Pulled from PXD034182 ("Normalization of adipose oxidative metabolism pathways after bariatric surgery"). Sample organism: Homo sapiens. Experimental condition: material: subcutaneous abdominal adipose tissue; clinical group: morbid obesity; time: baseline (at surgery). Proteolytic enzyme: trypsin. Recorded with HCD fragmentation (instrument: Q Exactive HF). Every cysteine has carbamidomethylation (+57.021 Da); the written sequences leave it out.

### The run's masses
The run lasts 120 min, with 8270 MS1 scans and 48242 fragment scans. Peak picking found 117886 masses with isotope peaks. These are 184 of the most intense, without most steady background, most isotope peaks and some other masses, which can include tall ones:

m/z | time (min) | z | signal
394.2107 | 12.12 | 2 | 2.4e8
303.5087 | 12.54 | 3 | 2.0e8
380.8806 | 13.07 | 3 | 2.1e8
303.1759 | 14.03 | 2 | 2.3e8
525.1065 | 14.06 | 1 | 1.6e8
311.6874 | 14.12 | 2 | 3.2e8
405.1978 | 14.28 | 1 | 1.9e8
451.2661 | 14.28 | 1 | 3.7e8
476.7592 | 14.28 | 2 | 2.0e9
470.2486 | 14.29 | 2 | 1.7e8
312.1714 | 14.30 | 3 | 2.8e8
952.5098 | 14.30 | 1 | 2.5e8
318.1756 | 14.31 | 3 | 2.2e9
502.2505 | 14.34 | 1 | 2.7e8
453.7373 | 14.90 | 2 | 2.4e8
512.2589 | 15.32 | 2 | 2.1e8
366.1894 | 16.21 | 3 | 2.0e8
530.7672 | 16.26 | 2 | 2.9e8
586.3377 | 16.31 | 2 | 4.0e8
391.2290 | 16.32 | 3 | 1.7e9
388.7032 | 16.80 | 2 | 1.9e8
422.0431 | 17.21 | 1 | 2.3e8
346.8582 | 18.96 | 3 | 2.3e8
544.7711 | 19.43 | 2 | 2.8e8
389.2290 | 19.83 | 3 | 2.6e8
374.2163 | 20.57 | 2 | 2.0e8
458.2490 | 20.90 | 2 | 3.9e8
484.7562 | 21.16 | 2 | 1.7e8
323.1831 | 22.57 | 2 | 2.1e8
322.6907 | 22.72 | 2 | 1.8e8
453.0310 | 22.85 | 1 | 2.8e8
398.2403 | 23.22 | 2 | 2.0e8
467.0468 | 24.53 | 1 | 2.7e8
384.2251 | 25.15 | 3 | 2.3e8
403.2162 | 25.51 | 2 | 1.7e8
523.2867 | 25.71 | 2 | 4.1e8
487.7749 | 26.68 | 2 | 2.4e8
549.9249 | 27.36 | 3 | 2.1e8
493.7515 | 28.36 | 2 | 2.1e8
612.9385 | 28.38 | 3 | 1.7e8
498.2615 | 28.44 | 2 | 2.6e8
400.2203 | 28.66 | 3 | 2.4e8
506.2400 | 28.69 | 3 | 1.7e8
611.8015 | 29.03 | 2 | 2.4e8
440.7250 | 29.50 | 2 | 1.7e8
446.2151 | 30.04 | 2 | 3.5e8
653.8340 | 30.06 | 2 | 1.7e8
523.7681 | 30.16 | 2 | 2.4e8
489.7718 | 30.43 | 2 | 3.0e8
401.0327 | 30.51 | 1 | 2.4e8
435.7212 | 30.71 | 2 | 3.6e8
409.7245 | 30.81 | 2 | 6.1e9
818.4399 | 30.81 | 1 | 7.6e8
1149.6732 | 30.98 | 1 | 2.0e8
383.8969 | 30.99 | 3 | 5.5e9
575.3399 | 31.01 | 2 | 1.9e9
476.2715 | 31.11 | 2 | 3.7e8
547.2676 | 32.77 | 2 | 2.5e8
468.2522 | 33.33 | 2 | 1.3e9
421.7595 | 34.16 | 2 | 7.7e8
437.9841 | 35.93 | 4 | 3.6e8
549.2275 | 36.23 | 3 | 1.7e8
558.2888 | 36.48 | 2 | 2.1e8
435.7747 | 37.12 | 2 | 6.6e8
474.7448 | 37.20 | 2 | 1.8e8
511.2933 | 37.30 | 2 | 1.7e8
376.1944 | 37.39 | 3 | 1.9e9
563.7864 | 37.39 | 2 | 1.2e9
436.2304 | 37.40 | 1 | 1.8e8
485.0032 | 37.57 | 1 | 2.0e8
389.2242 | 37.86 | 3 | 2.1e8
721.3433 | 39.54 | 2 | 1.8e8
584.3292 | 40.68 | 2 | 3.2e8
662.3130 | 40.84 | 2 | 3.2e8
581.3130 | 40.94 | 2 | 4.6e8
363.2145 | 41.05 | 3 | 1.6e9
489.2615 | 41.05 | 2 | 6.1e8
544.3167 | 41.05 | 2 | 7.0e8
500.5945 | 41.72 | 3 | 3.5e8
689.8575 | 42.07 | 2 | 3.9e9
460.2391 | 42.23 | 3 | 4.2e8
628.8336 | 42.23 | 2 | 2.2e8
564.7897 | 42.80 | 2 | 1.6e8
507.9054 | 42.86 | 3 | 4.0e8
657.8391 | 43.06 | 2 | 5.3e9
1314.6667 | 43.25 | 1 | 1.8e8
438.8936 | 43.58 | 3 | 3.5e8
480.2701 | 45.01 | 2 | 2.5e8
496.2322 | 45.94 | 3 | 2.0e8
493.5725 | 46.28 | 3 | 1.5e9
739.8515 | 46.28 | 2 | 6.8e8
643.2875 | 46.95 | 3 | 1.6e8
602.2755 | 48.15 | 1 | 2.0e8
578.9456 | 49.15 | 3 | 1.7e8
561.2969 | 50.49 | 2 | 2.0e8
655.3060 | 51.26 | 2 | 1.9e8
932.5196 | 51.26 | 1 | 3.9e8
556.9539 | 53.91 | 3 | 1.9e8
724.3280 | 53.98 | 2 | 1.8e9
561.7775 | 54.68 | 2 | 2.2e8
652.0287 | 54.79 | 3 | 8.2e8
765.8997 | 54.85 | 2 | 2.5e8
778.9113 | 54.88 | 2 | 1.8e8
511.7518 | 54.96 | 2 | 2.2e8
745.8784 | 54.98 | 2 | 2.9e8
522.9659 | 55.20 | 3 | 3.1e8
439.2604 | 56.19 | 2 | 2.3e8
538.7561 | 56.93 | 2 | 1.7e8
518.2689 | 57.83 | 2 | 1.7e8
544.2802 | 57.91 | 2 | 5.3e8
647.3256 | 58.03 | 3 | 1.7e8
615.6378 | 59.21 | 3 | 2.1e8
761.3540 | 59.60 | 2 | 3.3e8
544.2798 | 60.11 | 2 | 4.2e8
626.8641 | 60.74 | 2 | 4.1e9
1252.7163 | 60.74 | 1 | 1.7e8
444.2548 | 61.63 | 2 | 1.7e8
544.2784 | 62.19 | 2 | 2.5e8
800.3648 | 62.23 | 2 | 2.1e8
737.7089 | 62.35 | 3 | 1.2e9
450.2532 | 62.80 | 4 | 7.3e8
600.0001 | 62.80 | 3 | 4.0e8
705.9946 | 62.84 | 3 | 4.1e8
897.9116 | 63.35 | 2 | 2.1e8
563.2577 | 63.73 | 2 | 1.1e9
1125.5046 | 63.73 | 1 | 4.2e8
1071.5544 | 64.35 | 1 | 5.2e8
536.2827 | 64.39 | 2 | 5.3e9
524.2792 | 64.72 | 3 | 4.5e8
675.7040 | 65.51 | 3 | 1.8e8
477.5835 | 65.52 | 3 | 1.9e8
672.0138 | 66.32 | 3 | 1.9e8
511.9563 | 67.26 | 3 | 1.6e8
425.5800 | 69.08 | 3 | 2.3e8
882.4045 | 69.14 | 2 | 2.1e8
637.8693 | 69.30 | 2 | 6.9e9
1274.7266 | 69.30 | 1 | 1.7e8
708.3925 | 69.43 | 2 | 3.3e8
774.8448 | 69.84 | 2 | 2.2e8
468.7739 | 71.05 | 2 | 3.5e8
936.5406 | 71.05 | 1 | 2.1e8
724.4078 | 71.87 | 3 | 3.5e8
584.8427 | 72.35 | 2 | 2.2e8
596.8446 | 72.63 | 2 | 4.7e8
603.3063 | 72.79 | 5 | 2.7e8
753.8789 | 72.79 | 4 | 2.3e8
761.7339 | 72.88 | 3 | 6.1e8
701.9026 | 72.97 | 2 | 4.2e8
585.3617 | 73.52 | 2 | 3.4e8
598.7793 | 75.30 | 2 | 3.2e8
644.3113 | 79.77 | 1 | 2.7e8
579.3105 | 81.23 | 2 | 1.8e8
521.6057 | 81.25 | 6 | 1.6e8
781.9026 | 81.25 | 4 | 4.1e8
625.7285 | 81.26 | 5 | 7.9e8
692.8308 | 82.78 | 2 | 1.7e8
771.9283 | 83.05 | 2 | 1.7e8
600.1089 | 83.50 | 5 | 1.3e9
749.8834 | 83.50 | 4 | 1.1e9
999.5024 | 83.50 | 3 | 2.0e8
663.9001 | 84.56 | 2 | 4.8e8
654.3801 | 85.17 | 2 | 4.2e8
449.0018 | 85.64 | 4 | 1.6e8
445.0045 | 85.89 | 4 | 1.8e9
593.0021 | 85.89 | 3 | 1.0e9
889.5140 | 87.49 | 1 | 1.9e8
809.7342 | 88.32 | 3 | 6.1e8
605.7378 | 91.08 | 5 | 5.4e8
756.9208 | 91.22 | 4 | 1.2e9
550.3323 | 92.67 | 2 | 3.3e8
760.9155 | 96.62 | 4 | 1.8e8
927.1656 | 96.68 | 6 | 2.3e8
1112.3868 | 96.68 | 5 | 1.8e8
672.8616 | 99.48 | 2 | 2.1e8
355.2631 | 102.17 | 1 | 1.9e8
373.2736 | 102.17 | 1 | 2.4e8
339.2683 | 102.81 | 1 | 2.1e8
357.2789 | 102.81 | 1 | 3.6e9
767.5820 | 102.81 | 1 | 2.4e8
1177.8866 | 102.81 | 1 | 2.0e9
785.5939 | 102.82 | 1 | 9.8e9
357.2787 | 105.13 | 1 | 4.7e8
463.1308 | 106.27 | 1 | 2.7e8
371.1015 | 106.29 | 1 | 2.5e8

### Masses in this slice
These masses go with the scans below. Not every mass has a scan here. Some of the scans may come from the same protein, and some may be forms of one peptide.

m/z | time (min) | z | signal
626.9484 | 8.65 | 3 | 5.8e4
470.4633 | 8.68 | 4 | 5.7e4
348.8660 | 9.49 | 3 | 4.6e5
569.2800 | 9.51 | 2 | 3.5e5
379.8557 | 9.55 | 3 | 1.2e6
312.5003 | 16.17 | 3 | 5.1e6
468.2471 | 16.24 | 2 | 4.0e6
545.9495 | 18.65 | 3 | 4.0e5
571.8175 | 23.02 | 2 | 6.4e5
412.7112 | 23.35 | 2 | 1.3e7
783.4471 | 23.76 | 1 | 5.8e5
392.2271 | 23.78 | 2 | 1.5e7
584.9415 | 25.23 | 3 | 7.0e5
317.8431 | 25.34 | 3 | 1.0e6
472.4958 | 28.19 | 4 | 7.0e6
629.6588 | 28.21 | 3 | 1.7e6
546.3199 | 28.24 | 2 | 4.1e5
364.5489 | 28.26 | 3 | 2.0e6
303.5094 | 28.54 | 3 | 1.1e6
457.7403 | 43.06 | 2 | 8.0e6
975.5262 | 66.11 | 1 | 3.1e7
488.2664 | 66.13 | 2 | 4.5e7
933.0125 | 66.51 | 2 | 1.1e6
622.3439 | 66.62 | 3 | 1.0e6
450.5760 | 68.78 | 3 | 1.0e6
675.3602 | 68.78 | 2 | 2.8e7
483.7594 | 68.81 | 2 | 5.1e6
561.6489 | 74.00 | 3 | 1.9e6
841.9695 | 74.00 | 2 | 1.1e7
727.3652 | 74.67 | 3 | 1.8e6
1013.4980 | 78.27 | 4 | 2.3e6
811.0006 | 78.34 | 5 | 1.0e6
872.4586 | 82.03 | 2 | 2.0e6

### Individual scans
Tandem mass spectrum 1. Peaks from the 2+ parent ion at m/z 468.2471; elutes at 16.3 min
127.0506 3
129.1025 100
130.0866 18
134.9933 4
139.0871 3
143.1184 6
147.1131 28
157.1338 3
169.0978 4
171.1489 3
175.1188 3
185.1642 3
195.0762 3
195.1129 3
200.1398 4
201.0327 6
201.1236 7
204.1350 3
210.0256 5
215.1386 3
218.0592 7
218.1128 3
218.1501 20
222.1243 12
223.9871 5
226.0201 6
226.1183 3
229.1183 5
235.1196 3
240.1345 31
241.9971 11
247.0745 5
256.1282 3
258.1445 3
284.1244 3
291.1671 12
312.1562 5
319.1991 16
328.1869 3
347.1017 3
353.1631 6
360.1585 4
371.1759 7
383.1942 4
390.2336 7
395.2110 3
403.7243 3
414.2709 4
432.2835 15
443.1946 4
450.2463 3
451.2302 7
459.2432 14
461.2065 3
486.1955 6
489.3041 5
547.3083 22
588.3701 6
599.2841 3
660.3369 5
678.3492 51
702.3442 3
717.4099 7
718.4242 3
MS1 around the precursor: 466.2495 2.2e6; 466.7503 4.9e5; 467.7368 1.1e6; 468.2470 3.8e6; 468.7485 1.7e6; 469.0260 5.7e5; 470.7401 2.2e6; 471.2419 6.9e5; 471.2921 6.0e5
Likeliest peptide: EKMDLTAK
Posterior probability: 99%
Fragment ions: 129.10 y1-H2O | 130.09 y1-NH3 | 147.11 y1 | 200.14 y2-H2O | 201.12 y2-NH3 | 215.14 internal-LT | 218.15 y2 | 229.12 internal-DL | 240.13 b2-H2O | 247.07 internal-MD | 258.14 b2 | 319.20 y3 | 360.16 internal-MDL | 371.18 b3-H2O | 395.21 y7-NH3++ | 403.72 y7++ | 414.27 y4-H2O | 432.28 y4 | 459.24 p-H2O++ | 461.21 internal-MDLT | 486.20 b4-H2O | 547.31 y5 | 599.28 b5-H2O | 660.34 y6-H2O | 678.35 y6

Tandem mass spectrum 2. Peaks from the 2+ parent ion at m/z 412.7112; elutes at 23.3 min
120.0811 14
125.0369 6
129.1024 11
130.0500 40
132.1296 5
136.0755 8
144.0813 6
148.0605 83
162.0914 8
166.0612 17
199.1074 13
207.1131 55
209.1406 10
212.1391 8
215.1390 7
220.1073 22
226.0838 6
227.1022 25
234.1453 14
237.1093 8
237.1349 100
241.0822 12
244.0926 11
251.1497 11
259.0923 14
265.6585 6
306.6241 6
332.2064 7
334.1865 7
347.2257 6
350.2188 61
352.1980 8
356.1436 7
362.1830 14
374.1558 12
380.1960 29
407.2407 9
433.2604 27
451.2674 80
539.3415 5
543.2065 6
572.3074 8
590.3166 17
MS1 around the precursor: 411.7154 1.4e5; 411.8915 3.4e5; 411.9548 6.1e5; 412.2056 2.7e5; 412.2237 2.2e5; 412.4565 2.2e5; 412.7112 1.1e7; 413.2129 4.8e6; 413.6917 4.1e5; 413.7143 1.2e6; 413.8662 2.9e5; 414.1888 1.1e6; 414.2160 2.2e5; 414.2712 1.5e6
Likeliest peptide: VHITEEP
Posterior probability: 40%
Fragment ions: 209.14 a2 | 227.10 y2-H2O | 237.13 b2 | 332.21 b3-H2O | 334.19 internal-HIT-H2O | 350.22 b3 | 352.20 internal-HIT | 356.14 y3-H2O | 374.16 y3 | 433.26 b4-H2O | 451.27 b4

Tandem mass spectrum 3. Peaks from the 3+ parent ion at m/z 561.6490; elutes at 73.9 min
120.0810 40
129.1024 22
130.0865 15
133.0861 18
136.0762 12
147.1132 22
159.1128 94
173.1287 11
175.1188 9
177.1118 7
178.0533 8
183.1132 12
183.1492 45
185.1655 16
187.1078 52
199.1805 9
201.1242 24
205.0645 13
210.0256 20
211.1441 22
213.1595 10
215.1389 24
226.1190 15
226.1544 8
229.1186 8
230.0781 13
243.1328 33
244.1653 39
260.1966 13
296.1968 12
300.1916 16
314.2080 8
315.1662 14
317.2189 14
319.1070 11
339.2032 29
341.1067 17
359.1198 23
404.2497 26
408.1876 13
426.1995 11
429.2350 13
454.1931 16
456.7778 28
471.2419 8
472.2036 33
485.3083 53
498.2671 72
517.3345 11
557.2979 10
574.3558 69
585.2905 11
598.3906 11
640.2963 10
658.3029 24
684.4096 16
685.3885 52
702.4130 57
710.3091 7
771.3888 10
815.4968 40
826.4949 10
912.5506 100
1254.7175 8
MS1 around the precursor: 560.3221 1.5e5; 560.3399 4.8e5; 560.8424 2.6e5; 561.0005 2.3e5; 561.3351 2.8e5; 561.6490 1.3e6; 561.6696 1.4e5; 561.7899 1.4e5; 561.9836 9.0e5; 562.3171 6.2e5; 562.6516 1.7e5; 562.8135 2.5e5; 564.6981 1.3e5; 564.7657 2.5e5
Likeliest peptide: SVLEGGDIPLQGLSGLK
Posterior probability: 99%
Fragment ions: 129.10 y1-H2O | 130.09 y1-NH3 | 147.11 y1 | 159.11 y3++ | 173.13 internal-LS-CO | 183.11 internal-LS-H2O | 183.15 internal-IP-CO | 185.17 internal-VL-CO | 187.11 b2 | 201.12 internal-LS | 211.14 internal-IP | 213.16 internal-VL | 215.14 internal-LE-CO | 229.12 internal-DI | 230.08 internal-GGD | 243.13 internal-LE | 260.20 y2 | 300.19 b3 | 315.17 internal-GLSG | 317.22 y3 | 339.20 internal-PLQ | 359.12 internal-EGGD | 404.25 y4 | 429.24 b4 | 456.78 y9++ | 517.33 y5 | 574.36 y6 | 640.30 b7-H2O | 658.30 b7 | 684.41 y7-H2O | 685.39 y7-NH3 | 702.41 y7 | 771.39 b8 | 815.50 y8 | 912.55 y9 | 1254.72 y13

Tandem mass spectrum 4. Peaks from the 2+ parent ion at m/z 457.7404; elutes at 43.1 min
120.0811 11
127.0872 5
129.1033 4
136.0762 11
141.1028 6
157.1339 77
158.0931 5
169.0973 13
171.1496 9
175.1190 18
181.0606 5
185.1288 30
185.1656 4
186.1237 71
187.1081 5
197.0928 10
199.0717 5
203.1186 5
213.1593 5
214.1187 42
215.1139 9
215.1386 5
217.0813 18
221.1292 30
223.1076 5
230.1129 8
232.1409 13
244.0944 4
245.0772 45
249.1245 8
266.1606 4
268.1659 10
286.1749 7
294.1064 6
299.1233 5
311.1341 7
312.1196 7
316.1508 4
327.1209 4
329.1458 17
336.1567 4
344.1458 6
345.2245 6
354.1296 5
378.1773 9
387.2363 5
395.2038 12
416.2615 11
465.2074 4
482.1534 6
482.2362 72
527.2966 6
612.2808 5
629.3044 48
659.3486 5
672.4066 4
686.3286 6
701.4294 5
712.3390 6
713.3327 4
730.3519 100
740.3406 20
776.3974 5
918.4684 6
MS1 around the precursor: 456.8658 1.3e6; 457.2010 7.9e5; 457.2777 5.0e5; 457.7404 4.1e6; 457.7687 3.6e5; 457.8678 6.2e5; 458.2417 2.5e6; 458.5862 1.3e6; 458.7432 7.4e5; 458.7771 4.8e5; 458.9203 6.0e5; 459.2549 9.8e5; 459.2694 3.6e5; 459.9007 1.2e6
Likeliest peptide: ALTFSYGR
Posterior probability: 99%
Fragment ions: 120.08 imm. F | 136.08 imm. Y | 157.13 a2 | 158.09 y1-NH3 | 175.12 y1 | 185.13 b2 | 215.11 y2-NH3 | 215.14 internal-LT | 221.13 internal-TF-CO | 232.14 y2 | 249.12 internal-TF | 268.17 b3-H2O | 286.17 b3 | 336.16 internal-TFS | 378.18 y3-NH3 | 395.20 y3 | 465.21 y4-NH3 | 482.24 y4 | 612.28 y5-NH3 | 629.30 y5 | 712.34 y6-H2O | 713.33 y6-NH3 | 730.35 y6

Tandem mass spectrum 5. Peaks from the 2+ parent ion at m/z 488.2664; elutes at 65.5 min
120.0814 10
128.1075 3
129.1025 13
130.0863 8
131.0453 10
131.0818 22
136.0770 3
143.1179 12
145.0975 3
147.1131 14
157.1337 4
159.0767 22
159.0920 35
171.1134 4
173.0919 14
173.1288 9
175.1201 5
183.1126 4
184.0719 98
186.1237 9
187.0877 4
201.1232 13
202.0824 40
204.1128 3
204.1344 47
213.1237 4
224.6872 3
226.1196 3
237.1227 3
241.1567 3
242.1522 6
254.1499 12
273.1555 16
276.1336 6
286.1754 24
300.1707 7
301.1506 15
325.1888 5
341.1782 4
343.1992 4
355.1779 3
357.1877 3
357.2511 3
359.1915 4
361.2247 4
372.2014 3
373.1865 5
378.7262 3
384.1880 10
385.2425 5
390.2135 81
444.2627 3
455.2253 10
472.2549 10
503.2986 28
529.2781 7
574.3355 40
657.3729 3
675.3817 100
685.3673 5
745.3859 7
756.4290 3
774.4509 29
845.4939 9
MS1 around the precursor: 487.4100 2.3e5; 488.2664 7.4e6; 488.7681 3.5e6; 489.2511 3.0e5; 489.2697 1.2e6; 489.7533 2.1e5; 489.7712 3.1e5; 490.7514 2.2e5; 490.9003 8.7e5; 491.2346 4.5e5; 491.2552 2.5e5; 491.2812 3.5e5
Likeliest peptide: NSVTLQWK
Posterior probability: 95%
Fragment ions: 129.10 y1-H2O | 130.09 y1-NH3 | 147.11 y1 | 159.09 imm. W | 173.13 internal-VT-CO | 183.11 internal-VT-H2O | 184.07 b2-H2O | 201.12 internal-VT | 202.08 b2 | 242.15 internal-LQ | 273.16 a3 | 301.15 b3 | 325.19 internal-TLQ-H2O | 343.20 internal-TLQ | 378.73 y6-H2O++ | 384.19 b4-H2O | 529.28 internal-TLQW | 574.34 y4 | 657.37 y5-H2O | 675.38 y5 | 774.45 y6

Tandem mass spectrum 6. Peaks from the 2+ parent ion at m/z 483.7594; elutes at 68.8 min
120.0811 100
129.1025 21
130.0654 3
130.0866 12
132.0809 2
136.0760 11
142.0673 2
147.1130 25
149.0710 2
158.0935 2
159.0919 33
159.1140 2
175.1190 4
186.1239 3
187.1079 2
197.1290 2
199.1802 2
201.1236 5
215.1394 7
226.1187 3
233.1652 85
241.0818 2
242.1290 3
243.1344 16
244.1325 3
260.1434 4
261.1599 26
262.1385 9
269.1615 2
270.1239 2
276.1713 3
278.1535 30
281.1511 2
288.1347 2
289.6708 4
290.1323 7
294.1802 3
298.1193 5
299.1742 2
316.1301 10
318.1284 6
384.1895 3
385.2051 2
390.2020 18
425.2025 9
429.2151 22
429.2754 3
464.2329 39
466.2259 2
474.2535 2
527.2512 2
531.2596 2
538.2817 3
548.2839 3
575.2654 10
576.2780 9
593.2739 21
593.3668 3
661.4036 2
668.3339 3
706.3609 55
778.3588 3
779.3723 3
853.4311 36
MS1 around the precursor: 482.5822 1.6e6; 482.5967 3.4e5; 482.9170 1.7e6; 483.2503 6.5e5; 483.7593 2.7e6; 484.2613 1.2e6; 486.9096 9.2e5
Likeliest peptide: IFIEWMK
Posterior probability: 99%
Fragment ions: 120.08 imm. F | 129.10 y1-H2O | 130.09 y1-NH3 | 147.11 y1 | 159.09 imm. W | 215.14 internal-IE-CO | 233.17 a2 | 243.13 internal-IE | 260.14 y2-H2O | 261.16 b2 | 278.15 y2 | 288.13 y4-H2O++ | 290.13 internal-WM-CO | 298.12 internal-EW-H2O | 316.13 internal-EW | 318.13 internal-WM | 390.20 internal-FIE | 429.22 internal-IEW | 464.23 y3 | 575.27 y4-H2O | 576.28 internal-FIEW | 593.27 y4 | 706.36 y5 | 853.43 y6

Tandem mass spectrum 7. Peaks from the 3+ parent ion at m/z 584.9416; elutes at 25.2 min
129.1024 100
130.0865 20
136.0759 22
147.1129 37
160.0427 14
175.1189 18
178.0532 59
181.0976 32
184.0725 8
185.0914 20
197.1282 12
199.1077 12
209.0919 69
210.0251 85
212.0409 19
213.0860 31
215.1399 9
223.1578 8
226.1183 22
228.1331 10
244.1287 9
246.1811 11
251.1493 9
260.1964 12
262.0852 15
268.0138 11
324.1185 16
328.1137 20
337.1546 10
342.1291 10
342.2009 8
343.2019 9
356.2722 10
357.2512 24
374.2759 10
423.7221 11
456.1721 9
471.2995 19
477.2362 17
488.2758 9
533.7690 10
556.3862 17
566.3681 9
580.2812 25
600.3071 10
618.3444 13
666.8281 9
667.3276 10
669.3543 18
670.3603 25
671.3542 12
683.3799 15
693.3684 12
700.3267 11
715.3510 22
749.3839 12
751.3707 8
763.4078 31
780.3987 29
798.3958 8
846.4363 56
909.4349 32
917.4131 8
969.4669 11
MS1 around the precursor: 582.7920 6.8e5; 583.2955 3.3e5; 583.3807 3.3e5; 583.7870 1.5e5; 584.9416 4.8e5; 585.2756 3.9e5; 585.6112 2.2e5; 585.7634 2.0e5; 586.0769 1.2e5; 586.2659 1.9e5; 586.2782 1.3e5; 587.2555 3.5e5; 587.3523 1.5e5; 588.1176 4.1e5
Likeliest peptide: (pyro)-QPDPDENKPMEDKVK
Posterior probability: 99%
Fragment ions: 129.10 y1-H2O | 130.09 y1-NH3 | 147.11 y1 | 181.10 a2 | 209.09 b2 | 246.18 y2 | 324.12 b3 | 328.11 internal-DPD | 342.13 internal-PDE | 357.25 y3-NH3 | 374.28 y3 | 423.72 y7++ | 456.17 internal-PDEN | 477.24 y12+++ | 600.31 y10-H2O++ | 618.34 y5 | 666.83 y11++ | 667.33 y11++ isotope | 715.35 y12++ | 749.38 y6 | 846.44 y7
Probably co-isolated: TCESLGAGGYR (2+, m/z 585.76): 175.12 y1 | 262.09 b2 | 580.28 y6 | 693.37 y7 | 780.40 y8 | 909.43 y9

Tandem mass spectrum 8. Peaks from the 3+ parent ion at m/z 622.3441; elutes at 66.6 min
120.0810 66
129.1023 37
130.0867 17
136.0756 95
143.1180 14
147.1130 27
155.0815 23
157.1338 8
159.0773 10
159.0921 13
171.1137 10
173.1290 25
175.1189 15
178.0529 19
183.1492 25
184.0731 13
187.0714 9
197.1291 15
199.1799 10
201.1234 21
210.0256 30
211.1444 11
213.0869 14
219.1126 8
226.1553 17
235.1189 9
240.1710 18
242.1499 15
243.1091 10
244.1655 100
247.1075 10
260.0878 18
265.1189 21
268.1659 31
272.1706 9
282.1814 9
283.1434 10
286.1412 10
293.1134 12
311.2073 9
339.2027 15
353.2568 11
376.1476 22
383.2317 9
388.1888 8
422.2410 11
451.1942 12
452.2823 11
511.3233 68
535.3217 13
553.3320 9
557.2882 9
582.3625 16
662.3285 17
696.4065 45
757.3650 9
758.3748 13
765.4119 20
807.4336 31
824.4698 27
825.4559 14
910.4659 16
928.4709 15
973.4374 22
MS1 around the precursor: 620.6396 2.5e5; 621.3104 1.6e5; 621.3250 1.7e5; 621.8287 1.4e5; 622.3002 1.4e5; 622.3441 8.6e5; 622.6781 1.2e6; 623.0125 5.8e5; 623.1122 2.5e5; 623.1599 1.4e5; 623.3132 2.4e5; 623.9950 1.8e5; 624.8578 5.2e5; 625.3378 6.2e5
Likeliest peptide: IGPIATPDYIQNAPGLPK
Posterior probability: 99%
Fragment ions: 129.10 y1-H2O | 130.09 y1-NH3 | 136.08 imm. Y | 143.12 a2 | 147.11 y1 | 155.08 internal-GP | 171.11 b2 | 183.15 internal-PI-CO | 211.14 internal-PI | 213.09 internal-PD | 226.16 y2-H2O | 240.17 a3 | 242.15 internal-IQ | 243.11 internal-QN | 244.17 y2 | 268.17 b3 | 282.18 internal-PIA | 339.20 internal-GPIA | 376.15 internal-PDY | 383.23 internal-PIAT | 452.28 b5 | 511.32 y5 | 535.32 b6-H2O | 553.33 b6 | 582.36 y6 | 696.41 y7 | 765.41 b8 | 807.43 y8-NH3 | 824.47 y8 | 910.47 b9-H2O | 928.47 b9

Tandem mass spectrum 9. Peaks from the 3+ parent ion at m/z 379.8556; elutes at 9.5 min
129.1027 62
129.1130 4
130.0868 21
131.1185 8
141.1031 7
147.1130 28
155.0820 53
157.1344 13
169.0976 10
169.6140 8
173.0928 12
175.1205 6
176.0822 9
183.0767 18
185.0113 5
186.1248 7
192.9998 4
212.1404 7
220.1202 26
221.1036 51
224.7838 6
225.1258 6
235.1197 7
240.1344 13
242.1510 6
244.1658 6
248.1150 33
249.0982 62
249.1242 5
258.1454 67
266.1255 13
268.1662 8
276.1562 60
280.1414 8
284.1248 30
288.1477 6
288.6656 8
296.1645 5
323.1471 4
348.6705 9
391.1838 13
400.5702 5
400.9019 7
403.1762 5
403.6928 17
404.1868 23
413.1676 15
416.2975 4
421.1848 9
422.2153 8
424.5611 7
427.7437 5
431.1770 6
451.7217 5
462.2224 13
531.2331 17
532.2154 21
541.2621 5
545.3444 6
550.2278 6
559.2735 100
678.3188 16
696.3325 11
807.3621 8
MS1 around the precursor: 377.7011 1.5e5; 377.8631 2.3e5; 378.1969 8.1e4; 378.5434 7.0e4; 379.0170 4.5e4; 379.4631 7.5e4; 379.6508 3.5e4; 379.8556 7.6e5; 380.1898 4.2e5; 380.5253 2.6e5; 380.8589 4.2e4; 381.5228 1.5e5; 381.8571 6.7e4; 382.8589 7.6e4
Likeliest peptide: EAIQHPADEK
Posterior probability: 99%
Fragment ions: 129.10 y1-H2O | 130.09 y1-NH3 | 141.10 internal-PA-CO | 147.11 y1 | 169.10 internal-PA | 173.09 a2 | 183.08 b2-H2O | 235.12 internal-HP | 242.15 internal-IQ | 258.15 y2-H2O | 266.13 internal-QH | 276.16 y2 | 280.14 y5++ | 284.12 internal-PAD | 296.16 b3-H2O | 348.67 y6++ | 391.18 y3 | 403.69 y7-H2O++ | 404.19 y7-NH3++ | 413.17 internal-PADE | 421.18 internal-HPAD | 462.22 y4 | 541.26 y5-H2O | 559.27 y5 | 678.32 y6-H2O | 696.33 y6 | 807.36 y7-NH3

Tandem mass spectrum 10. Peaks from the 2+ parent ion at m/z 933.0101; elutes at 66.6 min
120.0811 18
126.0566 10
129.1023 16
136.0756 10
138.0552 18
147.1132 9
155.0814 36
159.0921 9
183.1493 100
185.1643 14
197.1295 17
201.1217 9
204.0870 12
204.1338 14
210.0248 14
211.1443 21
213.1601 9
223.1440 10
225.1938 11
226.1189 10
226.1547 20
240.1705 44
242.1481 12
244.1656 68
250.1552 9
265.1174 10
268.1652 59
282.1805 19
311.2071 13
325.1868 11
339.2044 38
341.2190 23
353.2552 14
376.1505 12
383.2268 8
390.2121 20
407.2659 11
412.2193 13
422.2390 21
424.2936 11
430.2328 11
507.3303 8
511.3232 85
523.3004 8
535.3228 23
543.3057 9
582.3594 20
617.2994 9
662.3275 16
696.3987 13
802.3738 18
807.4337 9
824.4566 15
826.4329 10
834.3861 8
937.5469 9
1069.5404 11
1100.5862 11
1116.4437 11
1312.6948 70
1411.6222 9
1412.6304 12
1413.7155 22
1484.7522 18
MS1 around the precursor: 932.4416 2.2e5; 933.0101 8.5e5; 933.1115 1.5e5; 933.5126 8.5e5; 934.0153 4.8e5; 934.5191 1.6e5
The same neutral mass as scan 8, in a different charge state and at about the same time. The peaks in common include scan 8's b3, y1, y2, y5, y6, y7 and y8.
Likeliest peptide: IGPIATPDYIQNAPGLPK
Posterior probability: 99%
Fragment ions: 129.10 y1-H2O | 136.08 imm. Y | 147.11 y1 | 226.12 internal-APG | 226.15 y2-H2O | 240.17 a3 | 244.17 y2 | 250.16 b3-H2O | 268.17 b3 | 282.18 internal-PIA | 339.20 internal-GPIA | 376.15 internal-PDY | 383.23 internal-PIAT | 511.32 y5 | 535.32 b6-H2O | 582.36 y6 | 696.40 y7 | 807.43 y8-NH3 | 824.46 y8 | 937.55 y9 | 1312.69 y12 | 1413.72 y13 | 1484.75 y14

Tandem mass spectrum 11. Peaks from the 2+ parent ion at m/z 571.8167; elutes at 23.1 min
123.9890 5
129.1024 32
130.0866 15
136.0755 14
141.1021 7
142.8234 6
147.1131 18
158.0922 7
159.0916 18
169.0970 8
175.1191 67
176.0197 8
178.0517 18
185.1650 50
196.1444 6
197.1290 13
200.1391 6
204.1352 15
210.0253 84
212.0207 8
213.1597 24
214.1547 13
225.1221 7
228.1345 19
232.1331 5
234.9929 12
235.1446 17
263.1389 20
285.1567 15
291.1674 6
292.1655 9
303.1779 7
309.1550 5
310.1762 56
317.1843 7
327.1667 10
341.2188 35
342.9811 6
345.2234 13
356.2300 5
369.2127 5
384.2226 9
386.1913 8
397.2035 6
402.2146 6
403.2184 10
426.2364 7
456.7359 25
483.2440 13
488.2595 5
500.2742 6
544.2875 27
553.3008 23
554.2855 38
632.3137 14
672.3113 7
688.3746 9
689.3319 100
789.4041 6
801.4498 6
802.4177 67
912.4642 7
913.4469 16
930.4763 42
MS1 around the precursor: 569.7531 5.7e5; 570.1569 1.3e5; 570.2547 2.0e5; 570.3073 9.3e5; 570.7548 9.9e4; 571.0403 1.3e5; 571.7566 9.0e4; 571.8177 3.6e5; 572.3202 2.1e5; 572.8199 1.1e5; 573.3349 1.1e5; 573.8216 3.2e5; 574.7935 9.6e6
Likeliest peptide: IVQLGGSNAQR
Posterior probability: 99%
Fragment ions: 158.09 y1-NH3 | 175.12 y1 | 185.17 a2 | 200.14 internal-VQ-CO | 213.16 b2 | 228.13 internal-VQ | 303.18 y2 | 341.22 b3 | 456.74 y9-H2O++ | 488.26 y4 | 632.31 y6 | 672.31 y7-NH3 | 689.33 y7 | 802.42 y8 | 912.46 y9-H2O | 913.45 y9-NH3 | 930.48 y9

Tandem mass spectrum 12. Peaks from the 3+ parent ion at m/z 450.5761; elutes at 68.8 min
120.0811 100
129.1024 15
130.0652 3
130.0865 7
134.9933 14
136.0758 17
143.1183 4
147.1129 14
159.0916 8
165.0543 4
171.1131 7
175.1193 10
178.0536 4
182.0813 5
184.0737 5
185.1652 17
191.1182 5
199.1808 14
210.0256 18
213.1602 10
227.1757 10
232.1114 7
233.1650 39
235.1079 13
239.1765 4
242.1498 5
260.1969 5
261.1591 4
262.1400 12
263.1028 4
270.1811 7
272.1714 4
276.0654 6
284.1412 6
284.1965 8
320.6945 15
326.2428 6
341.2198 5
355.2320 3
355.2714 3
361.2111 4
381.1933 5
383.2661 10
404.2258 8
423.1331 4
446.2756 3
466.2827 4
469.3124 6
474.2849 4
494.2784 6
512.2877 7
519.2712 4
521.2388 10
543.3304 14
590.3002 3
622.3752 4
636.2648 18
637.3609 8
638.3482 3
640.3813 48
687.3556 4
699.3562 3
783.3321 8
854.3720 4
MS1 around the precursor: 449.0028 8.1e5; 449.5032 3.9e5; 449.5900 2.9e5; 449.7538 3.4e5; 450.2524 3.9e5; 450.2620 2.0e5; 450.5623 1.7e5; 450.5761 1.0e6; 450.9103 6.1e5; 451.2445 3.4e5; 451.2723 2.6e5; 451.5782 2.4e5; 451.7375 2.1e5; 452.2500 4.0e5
Likeliest peptide: VIIGLAFDCVDK
Posterior probability: 99%
Fragment ions: 120.08 imm. F | 129.10 y1-H2O | 130.09 y1-NH3 | 147.11 y1 | 185.17 a2 | 213.16 b2 | 242.15 internal-GLA | 262.14 y2 | 284.20 internal-IIG | 326.24 b3 | 355.23 internal-IGLA | 355.27 a4 | 361.21 y3 | 383.27 b4 | 423.13 internal-FDC | 521.24 y4 | 636.26 y5 | 783.33 y6 | 854.37 y7

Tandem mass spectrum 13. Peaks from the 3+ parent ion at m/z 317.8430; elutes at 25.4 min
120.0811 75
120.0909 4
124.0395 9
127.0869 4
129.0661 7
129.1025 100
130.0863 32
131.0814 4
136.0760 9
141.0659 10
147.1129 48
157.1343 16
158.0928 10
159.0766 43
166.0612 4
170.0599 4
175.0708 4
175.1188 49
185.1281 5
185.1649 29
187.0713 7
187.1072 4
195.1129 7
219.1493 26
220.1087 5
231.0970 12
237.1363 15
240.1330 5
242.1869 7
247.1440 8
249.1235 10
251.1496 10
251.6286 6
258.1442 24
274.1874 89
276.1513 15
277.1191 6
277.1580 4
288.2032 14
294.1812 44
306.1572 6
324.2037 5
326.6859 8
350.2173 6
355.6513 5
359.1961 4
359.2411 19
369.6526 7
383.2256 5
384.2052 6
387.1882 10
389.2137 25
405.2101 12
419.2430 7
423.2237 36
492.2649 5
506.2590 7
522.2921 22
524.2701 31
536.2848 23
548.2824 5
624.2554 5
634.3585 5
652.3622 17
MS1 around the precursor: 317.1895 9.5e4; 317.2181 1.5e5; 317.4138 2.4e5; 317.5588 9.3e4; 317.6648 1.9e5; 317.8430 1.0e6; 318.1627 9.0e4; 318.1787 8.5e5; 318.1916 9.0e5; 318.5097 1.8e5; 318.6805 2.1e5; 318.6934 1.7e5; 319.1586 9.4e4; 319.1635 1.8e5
Likeliest peptide: DALKTEFK
Posterior probability: 99%
Fragment ions: 120.08 imm. F | 129.10 y1-H2O | 130.09 y1-NH3 | 147.11 y1 | 159.08 a2 | 187.07 b2 | 294.18 y2 | 326.69 y5++ | 383.23 y6++ | 405.21 y3-H2O | 423.22 y3 | 506.26 y4-H2O | 524.27 y4 | 634.36 y5-H2O | 652.36 y5

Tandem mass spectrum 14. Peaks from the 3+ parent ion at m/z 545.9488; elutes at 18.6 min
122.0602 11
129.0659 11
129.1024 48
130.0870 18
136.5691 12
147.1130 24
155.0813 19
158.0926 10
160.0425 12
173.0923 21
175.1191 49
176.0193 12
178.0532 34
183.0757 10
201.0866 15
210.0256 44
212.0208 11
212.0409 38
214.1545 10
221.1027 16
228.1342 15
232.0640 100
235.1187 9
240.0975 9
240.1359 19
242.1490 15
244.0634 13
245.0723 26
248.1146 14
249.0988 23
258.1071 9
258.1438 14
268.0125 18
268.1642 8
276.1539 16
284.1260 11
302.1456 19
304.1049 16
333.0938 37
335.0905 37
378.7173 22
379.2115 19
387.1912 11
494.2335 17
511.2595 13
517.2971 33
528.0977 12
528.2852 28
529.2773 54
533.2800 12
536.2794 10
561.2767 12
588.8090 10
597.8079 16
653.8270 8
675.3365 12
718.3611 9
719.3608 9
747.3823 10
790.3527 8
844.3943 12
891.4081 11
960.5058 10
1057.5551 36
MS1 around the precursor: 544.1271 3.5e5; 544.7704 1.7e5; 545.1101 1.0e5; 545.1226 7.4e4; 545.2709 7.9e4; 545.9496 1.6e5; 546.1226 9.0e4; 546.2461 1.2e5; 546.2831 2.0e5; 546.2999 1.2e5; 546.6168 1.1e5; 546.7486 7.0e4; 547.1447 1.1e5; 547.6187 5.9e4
Compared with scan 9, this peptide measures about 498.28 Da heavier. The peaks in common include that scan's y1 and y2. Moved by the same mass, divided by the ion's charge: that scan's y4 to 960.51 (y8 here), y5 to 1057.56 (y9 here), y5++ to 529.28 (y9++ here), y6++ to 597.81 (y10++ here).
Likeliest peptide: EAIQHPADEKLQEK
Posterior probability: 99%
Fragment ions: 129.10 y1-H2O | 130.09 y1-NH3 | 147.11 y1 | 173.09 a2 | 183.08 b2-H2O | 201.09 b2 | 258.14 y2-H2O | 276.15 y2 | 284.13 internal-PAD | 378.72 y6-H2O++ | 379.21 y6-NH3++ | 387.19 y3-NH3 | 517.30 y4 | 529.28 y9++ | 561.28 b5-H2O | 588.81 y10-H2O++ | 597.81 y10++ | 747.38 b7 | 844.39 b8-H2O | 960.51 y8 | 1057.56 y9

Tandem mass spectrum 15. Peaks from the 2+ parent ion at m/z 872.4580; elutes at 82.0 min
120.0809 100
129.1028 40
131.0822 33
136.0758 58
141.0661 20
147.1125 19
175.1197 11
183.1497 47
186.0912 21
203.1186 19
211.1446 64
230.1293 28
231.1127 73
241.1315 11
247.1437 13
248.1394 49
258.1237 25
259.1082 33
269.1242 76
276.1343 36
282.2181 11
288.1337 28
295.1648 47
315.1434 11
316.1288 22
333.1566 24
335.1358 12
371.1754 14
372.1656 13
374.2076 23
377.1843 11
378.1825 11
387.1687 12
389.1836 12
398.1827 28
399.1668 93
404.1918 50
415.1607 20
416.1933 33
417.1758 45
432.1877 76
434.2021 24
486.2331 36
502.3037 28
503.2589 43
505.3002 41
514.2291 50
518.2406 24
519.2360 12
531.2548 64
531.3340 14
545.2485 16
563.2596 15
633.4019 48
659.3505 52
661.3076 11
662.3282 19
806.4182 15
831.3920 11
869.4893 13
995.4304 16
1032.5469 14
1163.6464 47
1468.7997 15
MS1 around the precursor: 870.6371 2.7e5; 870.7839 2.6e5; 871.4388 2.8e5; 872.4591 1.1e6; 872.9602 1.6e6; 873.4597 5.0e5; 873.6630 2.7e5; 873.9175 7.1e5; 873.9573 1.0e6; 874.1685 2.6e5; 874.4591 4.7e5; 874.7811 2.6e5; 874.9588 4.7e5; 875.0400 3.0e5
Likeliest peptide: QFGTFPGNYVKPLYL
Posterior probability: 99%
Fragment ions: 120.08 imm. F | 136.08 imm. Y | 248.14 a2 | 258.12 b2-H2O | 259.11 b2-NH3 | 269.12 internal-PGN | 276.13 b2 | 295.16 y2 | 315.14 b3-H2O | 316.13 b3-NH3 | 333.16 b3 | 335.14 internal-GNY | 374.21 internal-PLY | 377.18 internal-NYV | 416.19 b4-H2O | 417.18 b4-NH3 | 432.19 internal-PGNY | 434.20 b4 | 502.30 internal-KPLY | 505.30 y4 | 531.25 internal-PGNYV | 563.26 b5-H2O | 633.40 y5 | 659.35 internal-PGNYVK | 661.31 b6-NH3 | 831.39 b8-H2O | 995.43 b9-NH3 | 1163.65 y10 | 1468.80 y13

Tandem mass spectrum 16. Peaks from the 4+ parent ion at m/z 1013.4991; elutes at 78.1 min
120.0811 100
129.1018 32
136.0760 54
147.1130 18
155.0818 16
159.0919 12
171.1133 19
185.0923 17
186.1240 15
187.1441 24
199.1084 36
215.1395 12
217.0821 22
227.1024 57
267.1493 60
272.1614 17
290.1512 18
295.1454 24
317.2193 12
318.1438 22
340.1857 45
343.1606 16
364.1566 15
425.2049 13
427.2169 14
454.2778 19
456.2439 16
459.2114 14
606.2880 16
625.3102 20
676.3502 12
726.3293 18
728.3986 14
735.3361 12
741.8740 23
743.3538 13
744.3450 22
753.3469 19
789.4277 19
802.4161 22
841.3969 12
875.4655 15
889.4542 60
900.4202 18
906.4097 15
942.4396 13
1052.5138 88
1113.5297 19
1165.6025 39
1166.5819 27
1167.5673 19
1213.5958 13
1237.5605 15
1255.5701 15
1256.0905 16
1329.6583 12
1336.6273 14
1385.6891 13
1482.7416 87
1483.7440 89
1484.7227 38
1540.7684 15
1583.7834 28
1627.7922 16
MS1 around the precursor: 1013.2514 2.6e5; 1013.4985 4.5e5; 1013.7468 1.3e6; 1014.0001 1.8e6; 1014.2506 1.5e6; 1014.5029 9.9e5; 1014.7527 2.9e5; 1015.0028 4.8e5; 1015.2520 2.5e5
Likeliest peptide: FFSELEFGKPSSAISPTPEISSETPGYIYSSNFHAVK
Posterior probability: 90%
Fragment ions: 120.08 imm. F | 129.10 y1-H2O | 136.08 imm. Y | 147.11 y1 | 155.08 internal-PG | 171.11 internal-AV | 185.09 internal-PS | 186.12 internal-GK | 199.11 internal-PT | 217.08 internal-SE | 227.10 internal-PE | 267.15 a2 | 272.16 internal-SAI | 295.15 b2 | 317.22 y3 | 318.14 internal-PGY | 340.19 internal-PEI | 343.16 internal-PSSA | 425.20 internal-PTPE | 427.22 internal-PEIS | 454.28 y4 | 456.24 internal-PSSAI | 459.21 internal-SELE | 606.29 b5-H2O | 735.34 b6-H2O | 741.87 y13++ | 753.35 b6 | 802.42 y7 | 889.45 y8 | 900.42 b7 | 1052.51 y9 | 1113.53 y20++ | 1165.60 y10 | 1385.69 y12 | 1482.74 y13 | 1483.74 y13 isotope | 1540.77 b14 | 1583.78 y14 | 1627.79 b15

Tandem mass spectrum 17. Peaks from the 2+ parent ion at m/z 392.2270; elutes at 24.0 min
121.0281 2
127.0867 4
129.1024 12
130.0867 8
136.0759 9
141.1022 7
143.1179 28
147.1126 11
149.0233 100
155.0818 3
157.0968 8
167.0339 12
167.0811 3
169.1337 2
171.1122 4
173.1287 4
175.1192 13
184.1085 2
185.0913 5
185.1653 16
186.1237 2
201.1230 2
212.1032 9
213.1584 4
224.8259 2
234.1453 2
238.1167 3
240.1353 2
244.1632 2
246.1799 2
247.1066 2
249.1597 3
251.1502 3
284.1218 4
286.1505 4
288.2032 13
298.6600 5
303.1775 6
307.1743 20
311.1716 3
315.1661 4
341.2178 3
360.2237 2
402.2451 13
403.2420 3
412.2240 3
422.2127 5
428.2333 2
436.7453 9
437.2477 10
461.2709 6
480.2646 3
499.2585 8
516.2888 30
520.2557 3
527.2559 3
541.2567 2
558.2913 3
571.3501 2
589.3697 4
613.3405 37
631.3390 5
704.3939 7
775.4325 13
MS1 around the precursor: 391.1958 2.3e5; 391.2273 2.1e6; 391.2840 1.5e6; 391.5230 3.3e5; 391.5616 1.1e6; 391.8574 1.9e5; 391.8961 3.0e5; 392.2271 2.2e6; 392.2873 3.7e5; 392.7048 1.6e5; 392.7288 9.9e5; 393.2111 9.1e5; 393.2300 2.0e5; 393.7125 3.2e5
Likeliest peptide: GLPNVQR
Posterior probability: 99%
Fragment ions: 143.12 a2 | 171.11 b2 | 175.12 y1 | 286.15 y2-NH3 | 298.66 y5-NH3++ | 303.18 y2 | 307.17 y5++ | 311.17 internal-PNV | 402.25 y3 | 499.26 y4-NH3 | 516.29 y4 | 613.34 y5
Probably co-isolated: VLSPADKTNVK (3+, m/z 391.23): 147.11 y1 | 213.16 b2 | 246.18 y2 | 360.22 y3 | 461.27 y4 | 589.37 y5 | 704.39 y6 | 775.43 y7

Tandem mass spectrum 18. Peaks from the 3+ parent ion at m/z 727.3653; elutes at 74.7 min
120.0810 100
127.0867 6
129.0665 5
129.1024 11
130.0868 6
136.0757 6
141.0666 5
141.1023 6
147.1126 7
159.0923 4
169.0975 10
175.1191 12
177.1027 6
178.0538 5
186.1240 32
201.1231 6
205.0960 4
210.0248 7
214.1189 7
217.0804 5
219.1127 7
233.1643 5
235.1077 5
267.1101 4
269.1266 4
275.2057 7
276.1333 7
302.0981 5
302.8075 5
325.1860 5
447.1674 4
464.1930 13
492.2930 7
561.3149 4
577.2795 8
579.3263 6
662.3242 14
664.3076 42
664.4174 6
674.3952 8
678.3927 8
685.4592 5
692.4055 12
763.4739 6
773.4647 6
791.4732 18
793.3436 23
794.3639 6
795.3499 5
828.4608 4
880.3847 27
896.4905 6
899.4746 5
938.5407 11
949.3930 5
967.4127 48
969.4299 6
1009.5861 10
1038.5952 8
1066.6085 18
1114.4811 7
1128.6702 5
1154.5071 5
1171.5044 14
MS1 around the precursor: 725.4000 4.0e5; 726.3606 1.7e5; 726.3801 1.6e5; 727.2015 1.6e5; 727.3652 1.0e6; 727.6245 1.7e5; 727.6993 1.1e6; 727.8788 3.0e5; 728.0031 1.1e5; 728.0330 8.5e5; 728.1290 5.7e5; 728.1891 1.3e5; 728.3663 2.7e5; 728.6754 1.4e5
Likeliest peptide: IGALHSIVFAGFSSESLCER
Posterior probability: 99%
Fragment ions: 120.08 imm. F | 129.07 internal-GA | 175.12 y1 | 177.10 internal-GF-CO | 201.12 internal-SI | 205.10 internal-GF | 217.08 internal-SE | 219.11 internal-FA | 235.11 internal-FS | 276.13 internal-FAG | 447.17 y3-NH3 | 464.19 y3 | 492.29 b5 | 561.31 b6-H2O | 577.28 y4 | 579.33 b6 | 664.31 y5 | 664.42 a7 | 674.40 b7-H2O | 692.41 b7 | 773.46 b8-H2O | 791.47 b8 | 793.34 y6 | 880.38 y7 | 938.54 b9 | 949.39 y8-H2O | 967.41 y8 | 1009.59 b10 | 1066.61 b11 | 1114.48 y9 | 1171.50 y10

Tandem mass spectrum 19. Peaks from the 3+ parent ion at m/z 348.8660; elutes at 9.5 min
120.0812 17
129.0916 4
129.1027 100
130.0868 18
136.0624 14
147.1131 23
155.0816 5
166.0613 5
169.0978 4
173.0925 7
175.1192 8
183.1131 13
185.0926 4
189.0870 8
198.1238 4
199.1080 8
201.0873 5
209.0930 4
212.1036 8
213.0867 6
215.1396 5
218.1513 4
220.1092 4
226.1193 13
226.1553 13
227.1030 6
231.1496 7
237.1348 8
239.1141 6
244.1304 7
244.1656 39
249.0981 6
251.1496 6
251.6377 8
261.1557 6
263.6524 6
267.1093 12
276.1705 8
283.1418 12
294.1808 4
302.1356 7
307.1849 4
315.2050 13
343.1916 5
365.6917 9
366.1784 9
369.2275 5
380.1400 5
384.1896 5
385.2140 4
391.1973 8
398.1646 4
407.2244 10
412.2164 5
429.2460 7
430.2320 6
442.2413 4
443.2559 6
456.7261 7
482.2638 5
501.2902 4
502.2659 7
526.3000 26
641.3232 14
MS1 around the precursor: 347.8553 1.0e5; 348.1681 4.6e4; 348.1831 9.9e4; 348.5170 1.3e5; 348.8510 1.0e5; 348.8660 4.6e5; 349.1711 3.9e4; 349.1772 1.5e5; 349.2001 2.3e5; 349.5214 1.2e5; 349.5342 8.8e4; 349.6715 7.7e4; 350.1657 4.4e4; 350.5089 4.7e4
Likeliest peptide: KFKDPNAPK
Posterior probability: 99%
Fragment ions: 120.08 imm. F | 129.10 y1-H2O | 130.09 y1-NH3 | 147.11 y1 | 226.16 y2-H2O | 244.17 y2 | 251.64 b4-NH3++ | 263.65 y5++ | 276.17 b2 | 283.14 internal-PNA | 315.21 y3 | 343.19 p-NH3+++ | 385.21 y7++ | 391.20 internal-FKD | 398.16 internal-DPNA | 412.22 y4-NH3 | 429.25 y4 | 502.27 b4-NH3 | 526.30 y5 | 641.32 y6

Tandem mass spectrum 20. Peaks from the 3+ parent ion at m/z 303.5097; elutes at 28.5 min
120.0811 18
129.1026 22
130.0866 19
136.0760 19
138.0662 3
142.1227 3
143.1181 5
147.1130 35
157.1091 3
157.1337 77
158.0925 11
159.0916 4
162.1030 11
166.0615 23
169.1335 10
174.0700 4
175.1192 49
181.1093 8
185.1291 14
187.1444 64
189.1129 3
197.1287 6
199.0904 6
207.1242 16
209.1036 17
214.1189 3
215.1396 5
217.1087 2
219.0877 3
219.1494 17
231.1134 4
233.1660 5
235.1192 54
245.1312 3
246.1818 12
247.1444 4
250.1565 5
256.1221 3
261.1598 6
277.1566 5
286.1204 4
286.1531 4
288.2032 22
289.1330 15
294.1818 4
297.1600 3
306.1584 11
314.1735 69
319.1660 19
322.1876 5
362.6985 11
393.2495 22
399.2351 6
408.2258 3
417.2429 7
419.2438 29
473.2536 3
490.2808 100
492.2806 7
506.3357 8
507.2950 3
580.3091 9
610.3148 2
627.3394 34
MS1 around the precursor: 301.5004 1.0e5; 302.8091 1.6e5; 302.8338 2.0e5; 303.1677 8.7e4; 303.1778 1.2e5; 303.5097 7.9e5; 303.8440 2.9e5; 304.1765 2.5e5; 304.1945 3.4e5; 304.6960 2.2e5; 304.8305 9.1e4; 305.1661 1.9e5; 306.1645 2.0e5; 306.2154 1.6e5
Likeliest peptide: ALPHAIMR
Posterior probability: 99%
Fragment ions: 157.11 y1-H2O | 157.13 a2 | 158.09 y1-NH3 | 175.12 y1 | 181.11 internal-HA-CO | 185.13 b2 | 207.12 internal-PH-CO | 209.10 internal-HA | 235.12 internal-PH | 245.13 internal-IM | 289.13 y2-NH3 | 306.16 y2 | 314.17 y5++ | 322.19 internal-HAI | 362.70 y6++ | 419.24 b4 | 473.25 y4-NH3 | 490.28 b5 | 610.31 y5-NH3 | 627.34 y5

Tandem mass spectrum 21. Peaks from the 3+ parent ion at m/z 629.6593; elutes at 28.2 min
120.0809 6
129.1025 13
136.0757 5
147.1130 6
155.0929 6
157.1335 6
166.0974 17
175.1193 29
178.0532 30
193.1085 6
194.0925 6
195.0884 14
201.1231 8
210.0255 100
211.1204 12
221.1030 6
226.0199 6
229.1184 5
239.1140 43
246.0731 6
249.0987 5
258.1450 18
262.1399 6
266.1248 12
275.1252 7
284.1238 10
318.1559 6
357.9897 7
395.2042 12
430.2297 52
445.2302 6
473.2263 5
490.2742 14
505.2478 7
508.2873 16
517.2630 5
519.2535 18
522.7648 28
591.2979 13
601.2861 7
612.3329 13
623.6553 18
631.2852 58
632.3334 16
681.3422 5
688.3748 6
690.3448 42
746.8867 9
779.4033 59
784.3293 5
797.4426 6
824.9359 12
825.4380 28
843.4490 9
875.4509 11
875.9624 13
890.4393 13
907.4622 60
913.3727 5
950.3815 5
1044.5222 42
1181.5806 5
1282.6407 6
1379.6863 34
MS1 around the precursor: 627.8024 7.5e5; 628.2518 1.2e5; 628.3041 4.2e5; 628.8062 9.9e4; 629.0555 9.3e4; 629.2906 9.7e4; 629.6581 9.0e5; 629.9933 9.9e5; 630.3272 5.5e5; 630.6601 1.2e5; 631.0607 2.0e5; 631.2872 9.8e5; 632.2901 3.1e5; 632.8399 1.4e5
Likeliest peptide: HTGVIPTHHQFITNER
Posterior probability: 99%
Fragment ions: 120.08 imm. F | 175.12 y1 | 211.12 a2 | 221.10 b2-H2O | 239.11 b2 | 258.15 internal-TGV | 266.12 internal-HQ | 275.13 internal-HH | 395.20 b4 | 445.23 y7-H2O++ | 473.23 internal-PTHH | 490.27 b5-H2O | 508.29 b5 | 519.25 y4 | 522.76 y8++ | 591.30 y9++ | 601.29 internal-PTHHQ | 623.66 p-H2O+++ | 632.33 y5 | 681.34 y11-H2O++ | 688.37 b7-H2O | 690.34 y11++ | 746.89 y12++ | 779.40 y6 | 824.94 y14++ | 825.44 b8-H2O | 843.45 b8 | 875.45 y15++ | 890.44 y7-NH3 | 907.46 y7 | 1044.52 y8 | 1181.58 y9 | 1282.64 y10 | 1379.69 y11

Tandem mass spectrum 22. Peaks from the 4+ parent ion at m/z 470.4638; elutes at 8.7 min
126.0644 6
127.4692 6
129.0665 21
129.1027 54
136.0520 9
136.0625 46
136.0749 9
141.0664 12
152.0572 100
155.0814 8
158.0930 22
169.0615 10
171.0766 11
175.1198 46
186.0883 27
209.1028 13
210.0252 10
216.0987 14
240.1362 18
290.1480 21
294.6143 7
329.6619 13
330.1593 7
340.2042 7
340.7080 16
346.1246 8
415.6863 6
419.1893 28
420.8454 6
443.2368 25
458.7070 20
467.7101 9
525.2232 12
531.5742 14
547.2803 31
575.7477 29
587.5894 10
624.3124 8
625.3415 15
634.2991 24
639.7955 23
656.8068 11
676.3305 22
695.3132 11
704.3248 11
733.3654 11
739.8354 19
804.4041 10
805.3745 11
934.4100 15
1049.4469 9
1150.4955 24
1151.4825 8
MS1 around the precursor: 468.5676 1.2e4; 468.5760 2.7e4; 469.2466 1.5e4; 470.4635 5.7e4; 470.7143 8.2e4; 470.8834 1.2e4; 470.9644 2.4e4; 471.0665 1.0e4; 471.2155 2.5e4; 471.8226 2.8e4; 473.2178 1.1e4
Likeliest peptide: TNANAEKTDEEEKEDR
Posterior probability: 99%
Fragment ions: 158.09 y1-NH3 | 175.12 y1 | 186.09 internal-NA | 216.10 b2 | 290.15 y2 | 329.66 y5-H2O++ | 330.16 y5-NH3++ | 346.12 internal-TDE | 419.19 y3 | 458.71 y7-H2O++ | 467.71 y7++ | 525.22 y8++ | 531.57 y13+++ | 547.28 y4 | 575.75 y9++ | 639.80 y10++ | 676.33 y5 | 695.31 y11-H2O++ | 704.32 y11++ | 739.84 y12++ | 805.37 y6 | 934.41 y7 | 1049.45 y8 | 1150.50 y9

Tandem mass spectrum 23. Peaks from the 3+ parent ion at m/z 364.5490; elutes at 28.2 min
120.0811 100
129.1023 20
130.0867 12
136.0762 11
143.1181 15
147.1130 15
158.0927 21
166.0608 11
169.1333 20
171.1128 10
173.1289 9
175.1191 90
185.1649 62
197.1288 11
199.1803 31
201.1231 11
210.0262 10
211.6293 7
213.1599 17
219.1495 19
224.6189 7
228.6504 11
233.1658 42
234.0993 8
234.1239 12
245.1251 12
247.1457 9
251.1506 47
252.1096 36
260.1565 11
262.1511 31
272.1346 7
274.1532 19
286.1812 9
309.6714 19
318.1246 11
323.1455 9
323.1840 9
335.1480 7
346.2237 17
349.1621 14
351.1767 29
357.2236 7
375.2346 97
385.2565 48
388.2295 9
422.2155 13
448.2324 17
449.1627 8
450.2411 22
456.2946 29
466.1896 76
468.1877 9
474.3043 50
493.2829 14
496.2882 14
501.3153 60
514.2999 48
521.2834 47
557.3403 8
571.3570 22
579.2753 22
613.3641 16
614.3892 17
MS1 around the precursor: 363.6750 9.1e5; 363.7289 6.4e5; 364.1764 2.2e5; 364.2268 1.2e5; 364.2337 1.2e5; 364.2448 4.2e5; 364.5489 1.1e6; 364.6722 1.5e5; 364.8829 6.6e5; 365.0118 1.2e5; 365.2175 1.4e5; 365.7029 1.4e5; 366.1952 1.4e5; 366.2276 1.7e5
Likeliest peptide: GGHVVAPVLSR
Posterior probability: 99%
Fragment ions: 158.09 y1-NH3 | 175.12 y1 | 228.65 y4-H2O++ | 234.10 b3-H2O | 245.13 y2-NH3 | 252.11 b3 | 262.15 y2 | 286.18 y5++ | 309.67 b7++ | 323.18 a4 | 351.18 b4 | 357.22 y3-H2O | 375.23 y3 | 450.24 b5 | 456.29 y4-H2O | 474.30 y4 | 521.28 b6 | 571.36 y5

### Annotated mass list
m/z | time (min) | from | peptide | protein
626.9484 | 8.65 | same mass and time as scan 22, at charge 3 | TNANAEKTDEEEKEDR | DDX19B
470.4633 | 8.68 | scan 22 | TNANAEKTDEEEKEDR | DDX19B
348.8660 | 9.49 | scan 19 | KFKDPNAPK | HMGB1 (or a close relative)
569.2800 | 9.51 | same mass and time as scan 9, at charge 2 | EAIQHPADEK | CYRIB
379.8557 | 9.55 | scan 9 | EAIQHPADEK | CYRIB
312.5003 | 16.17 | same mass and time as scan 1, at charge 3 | EKMDLTAK | MDH1
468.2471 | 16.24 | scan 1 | EKMDLTAK | MDH1
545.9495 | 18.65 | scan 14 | EAIQHPADEKLQEK | CYRIB
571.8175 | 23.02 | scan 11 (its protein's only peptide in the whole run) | IVQLGGSNAQR | TTC38 (rests on one peptide)
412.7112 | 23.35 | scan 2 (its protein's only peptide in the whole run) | VHITEEP (only a guess) | ZNF549, if the peptide is right (rests on one peptide)
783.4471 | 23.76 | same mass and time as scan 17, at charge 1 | GLPNVQR | IDH1
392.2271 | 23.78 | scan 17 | GLPNVQR | IDH1
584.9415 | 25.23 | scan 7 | (pyro)-QPDPDENKPMEDKVK | CAST
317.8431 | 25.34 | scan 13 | DALKTEFK | ATP5F1EP2 (or a close relative)
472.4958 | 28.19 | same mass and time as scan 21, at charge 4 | HTGVIPTHHQFITNER | SORBS1
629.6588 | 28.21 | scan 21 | HTGVIPTHHQFITNER | SORBS1
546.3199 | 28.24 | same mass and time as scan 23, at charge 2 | GGHVVAPVLSR | GGT5
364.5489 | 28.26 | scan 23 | GGHVVAPVLSR | GGT5
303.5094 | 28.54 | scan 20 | ALPHAIMR | ACTC1 (or a close relative)
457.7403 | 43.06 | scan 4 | ALTFSYGR | ALDOA (or a close relative)
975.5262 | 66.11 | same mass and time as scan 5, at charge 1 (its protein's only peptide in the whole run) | NSVTLQWK | TTN (rests on one peptide)
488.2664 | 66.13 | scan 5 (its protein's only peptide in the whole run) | NSVTLQWK | TTN (rests on one peptide)
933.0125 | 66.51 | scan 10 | IGPIATPDYIQNAPGLPK | ACSS2
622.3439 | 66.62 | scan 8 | IGPIATPDYIQNAPGLPK | ACSS2
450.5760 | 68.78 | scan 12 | VIIGLAFDCVDK | NID1
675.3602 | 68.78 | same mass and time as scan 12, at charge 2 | VIIGLAFDCVDK | NID1
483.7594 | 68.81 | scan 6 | IFIEWMK | ACSS2
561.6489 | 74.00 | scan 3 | SVLEGGDIPLQGLSGLK | SORBS1
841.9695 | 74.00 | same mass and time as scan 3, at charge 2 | SVLEGGDIPLQGLSGLK | SORBS1
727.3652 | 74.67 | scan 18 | IGALHSIVFAGFSSESLCER | ACSS2
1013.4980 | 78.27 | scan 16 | FFSELEFGKPSSAISPTPEISSETPGYIYSSNFHAVK | a variant or close relative of SORBS1
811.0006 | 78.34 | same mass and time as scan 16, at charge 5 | FFSELEFGKPSSAISPTPEISSETPGYIYSSNFHAVK | a variant or close relative of SORBS1
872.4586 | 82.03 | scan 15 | QFGTFPGNYVKPLYL | SORBS1

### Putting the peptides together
- Scans 3, 15, 16 and 21: 4 peptides of Sorbin and SH3 domain-containing protein 1 (SORBS1, Q9BX66) or of its close relatives.
- Scans 6, 8, 10 and 18: 3 peptides of Acetyl-coenzyme A synthetase, cytoplasmic (ACSS2, Q9NR19). These scans cover residues 91-97, 183-202 and 639-656 of its 701 residues.
- Scans 9 and 14: 2 peptides of CYFIP-related Rac1 interactor B (CYRIB, Q9NUQ9). These scans cover residues 65-78 of its 324 residues.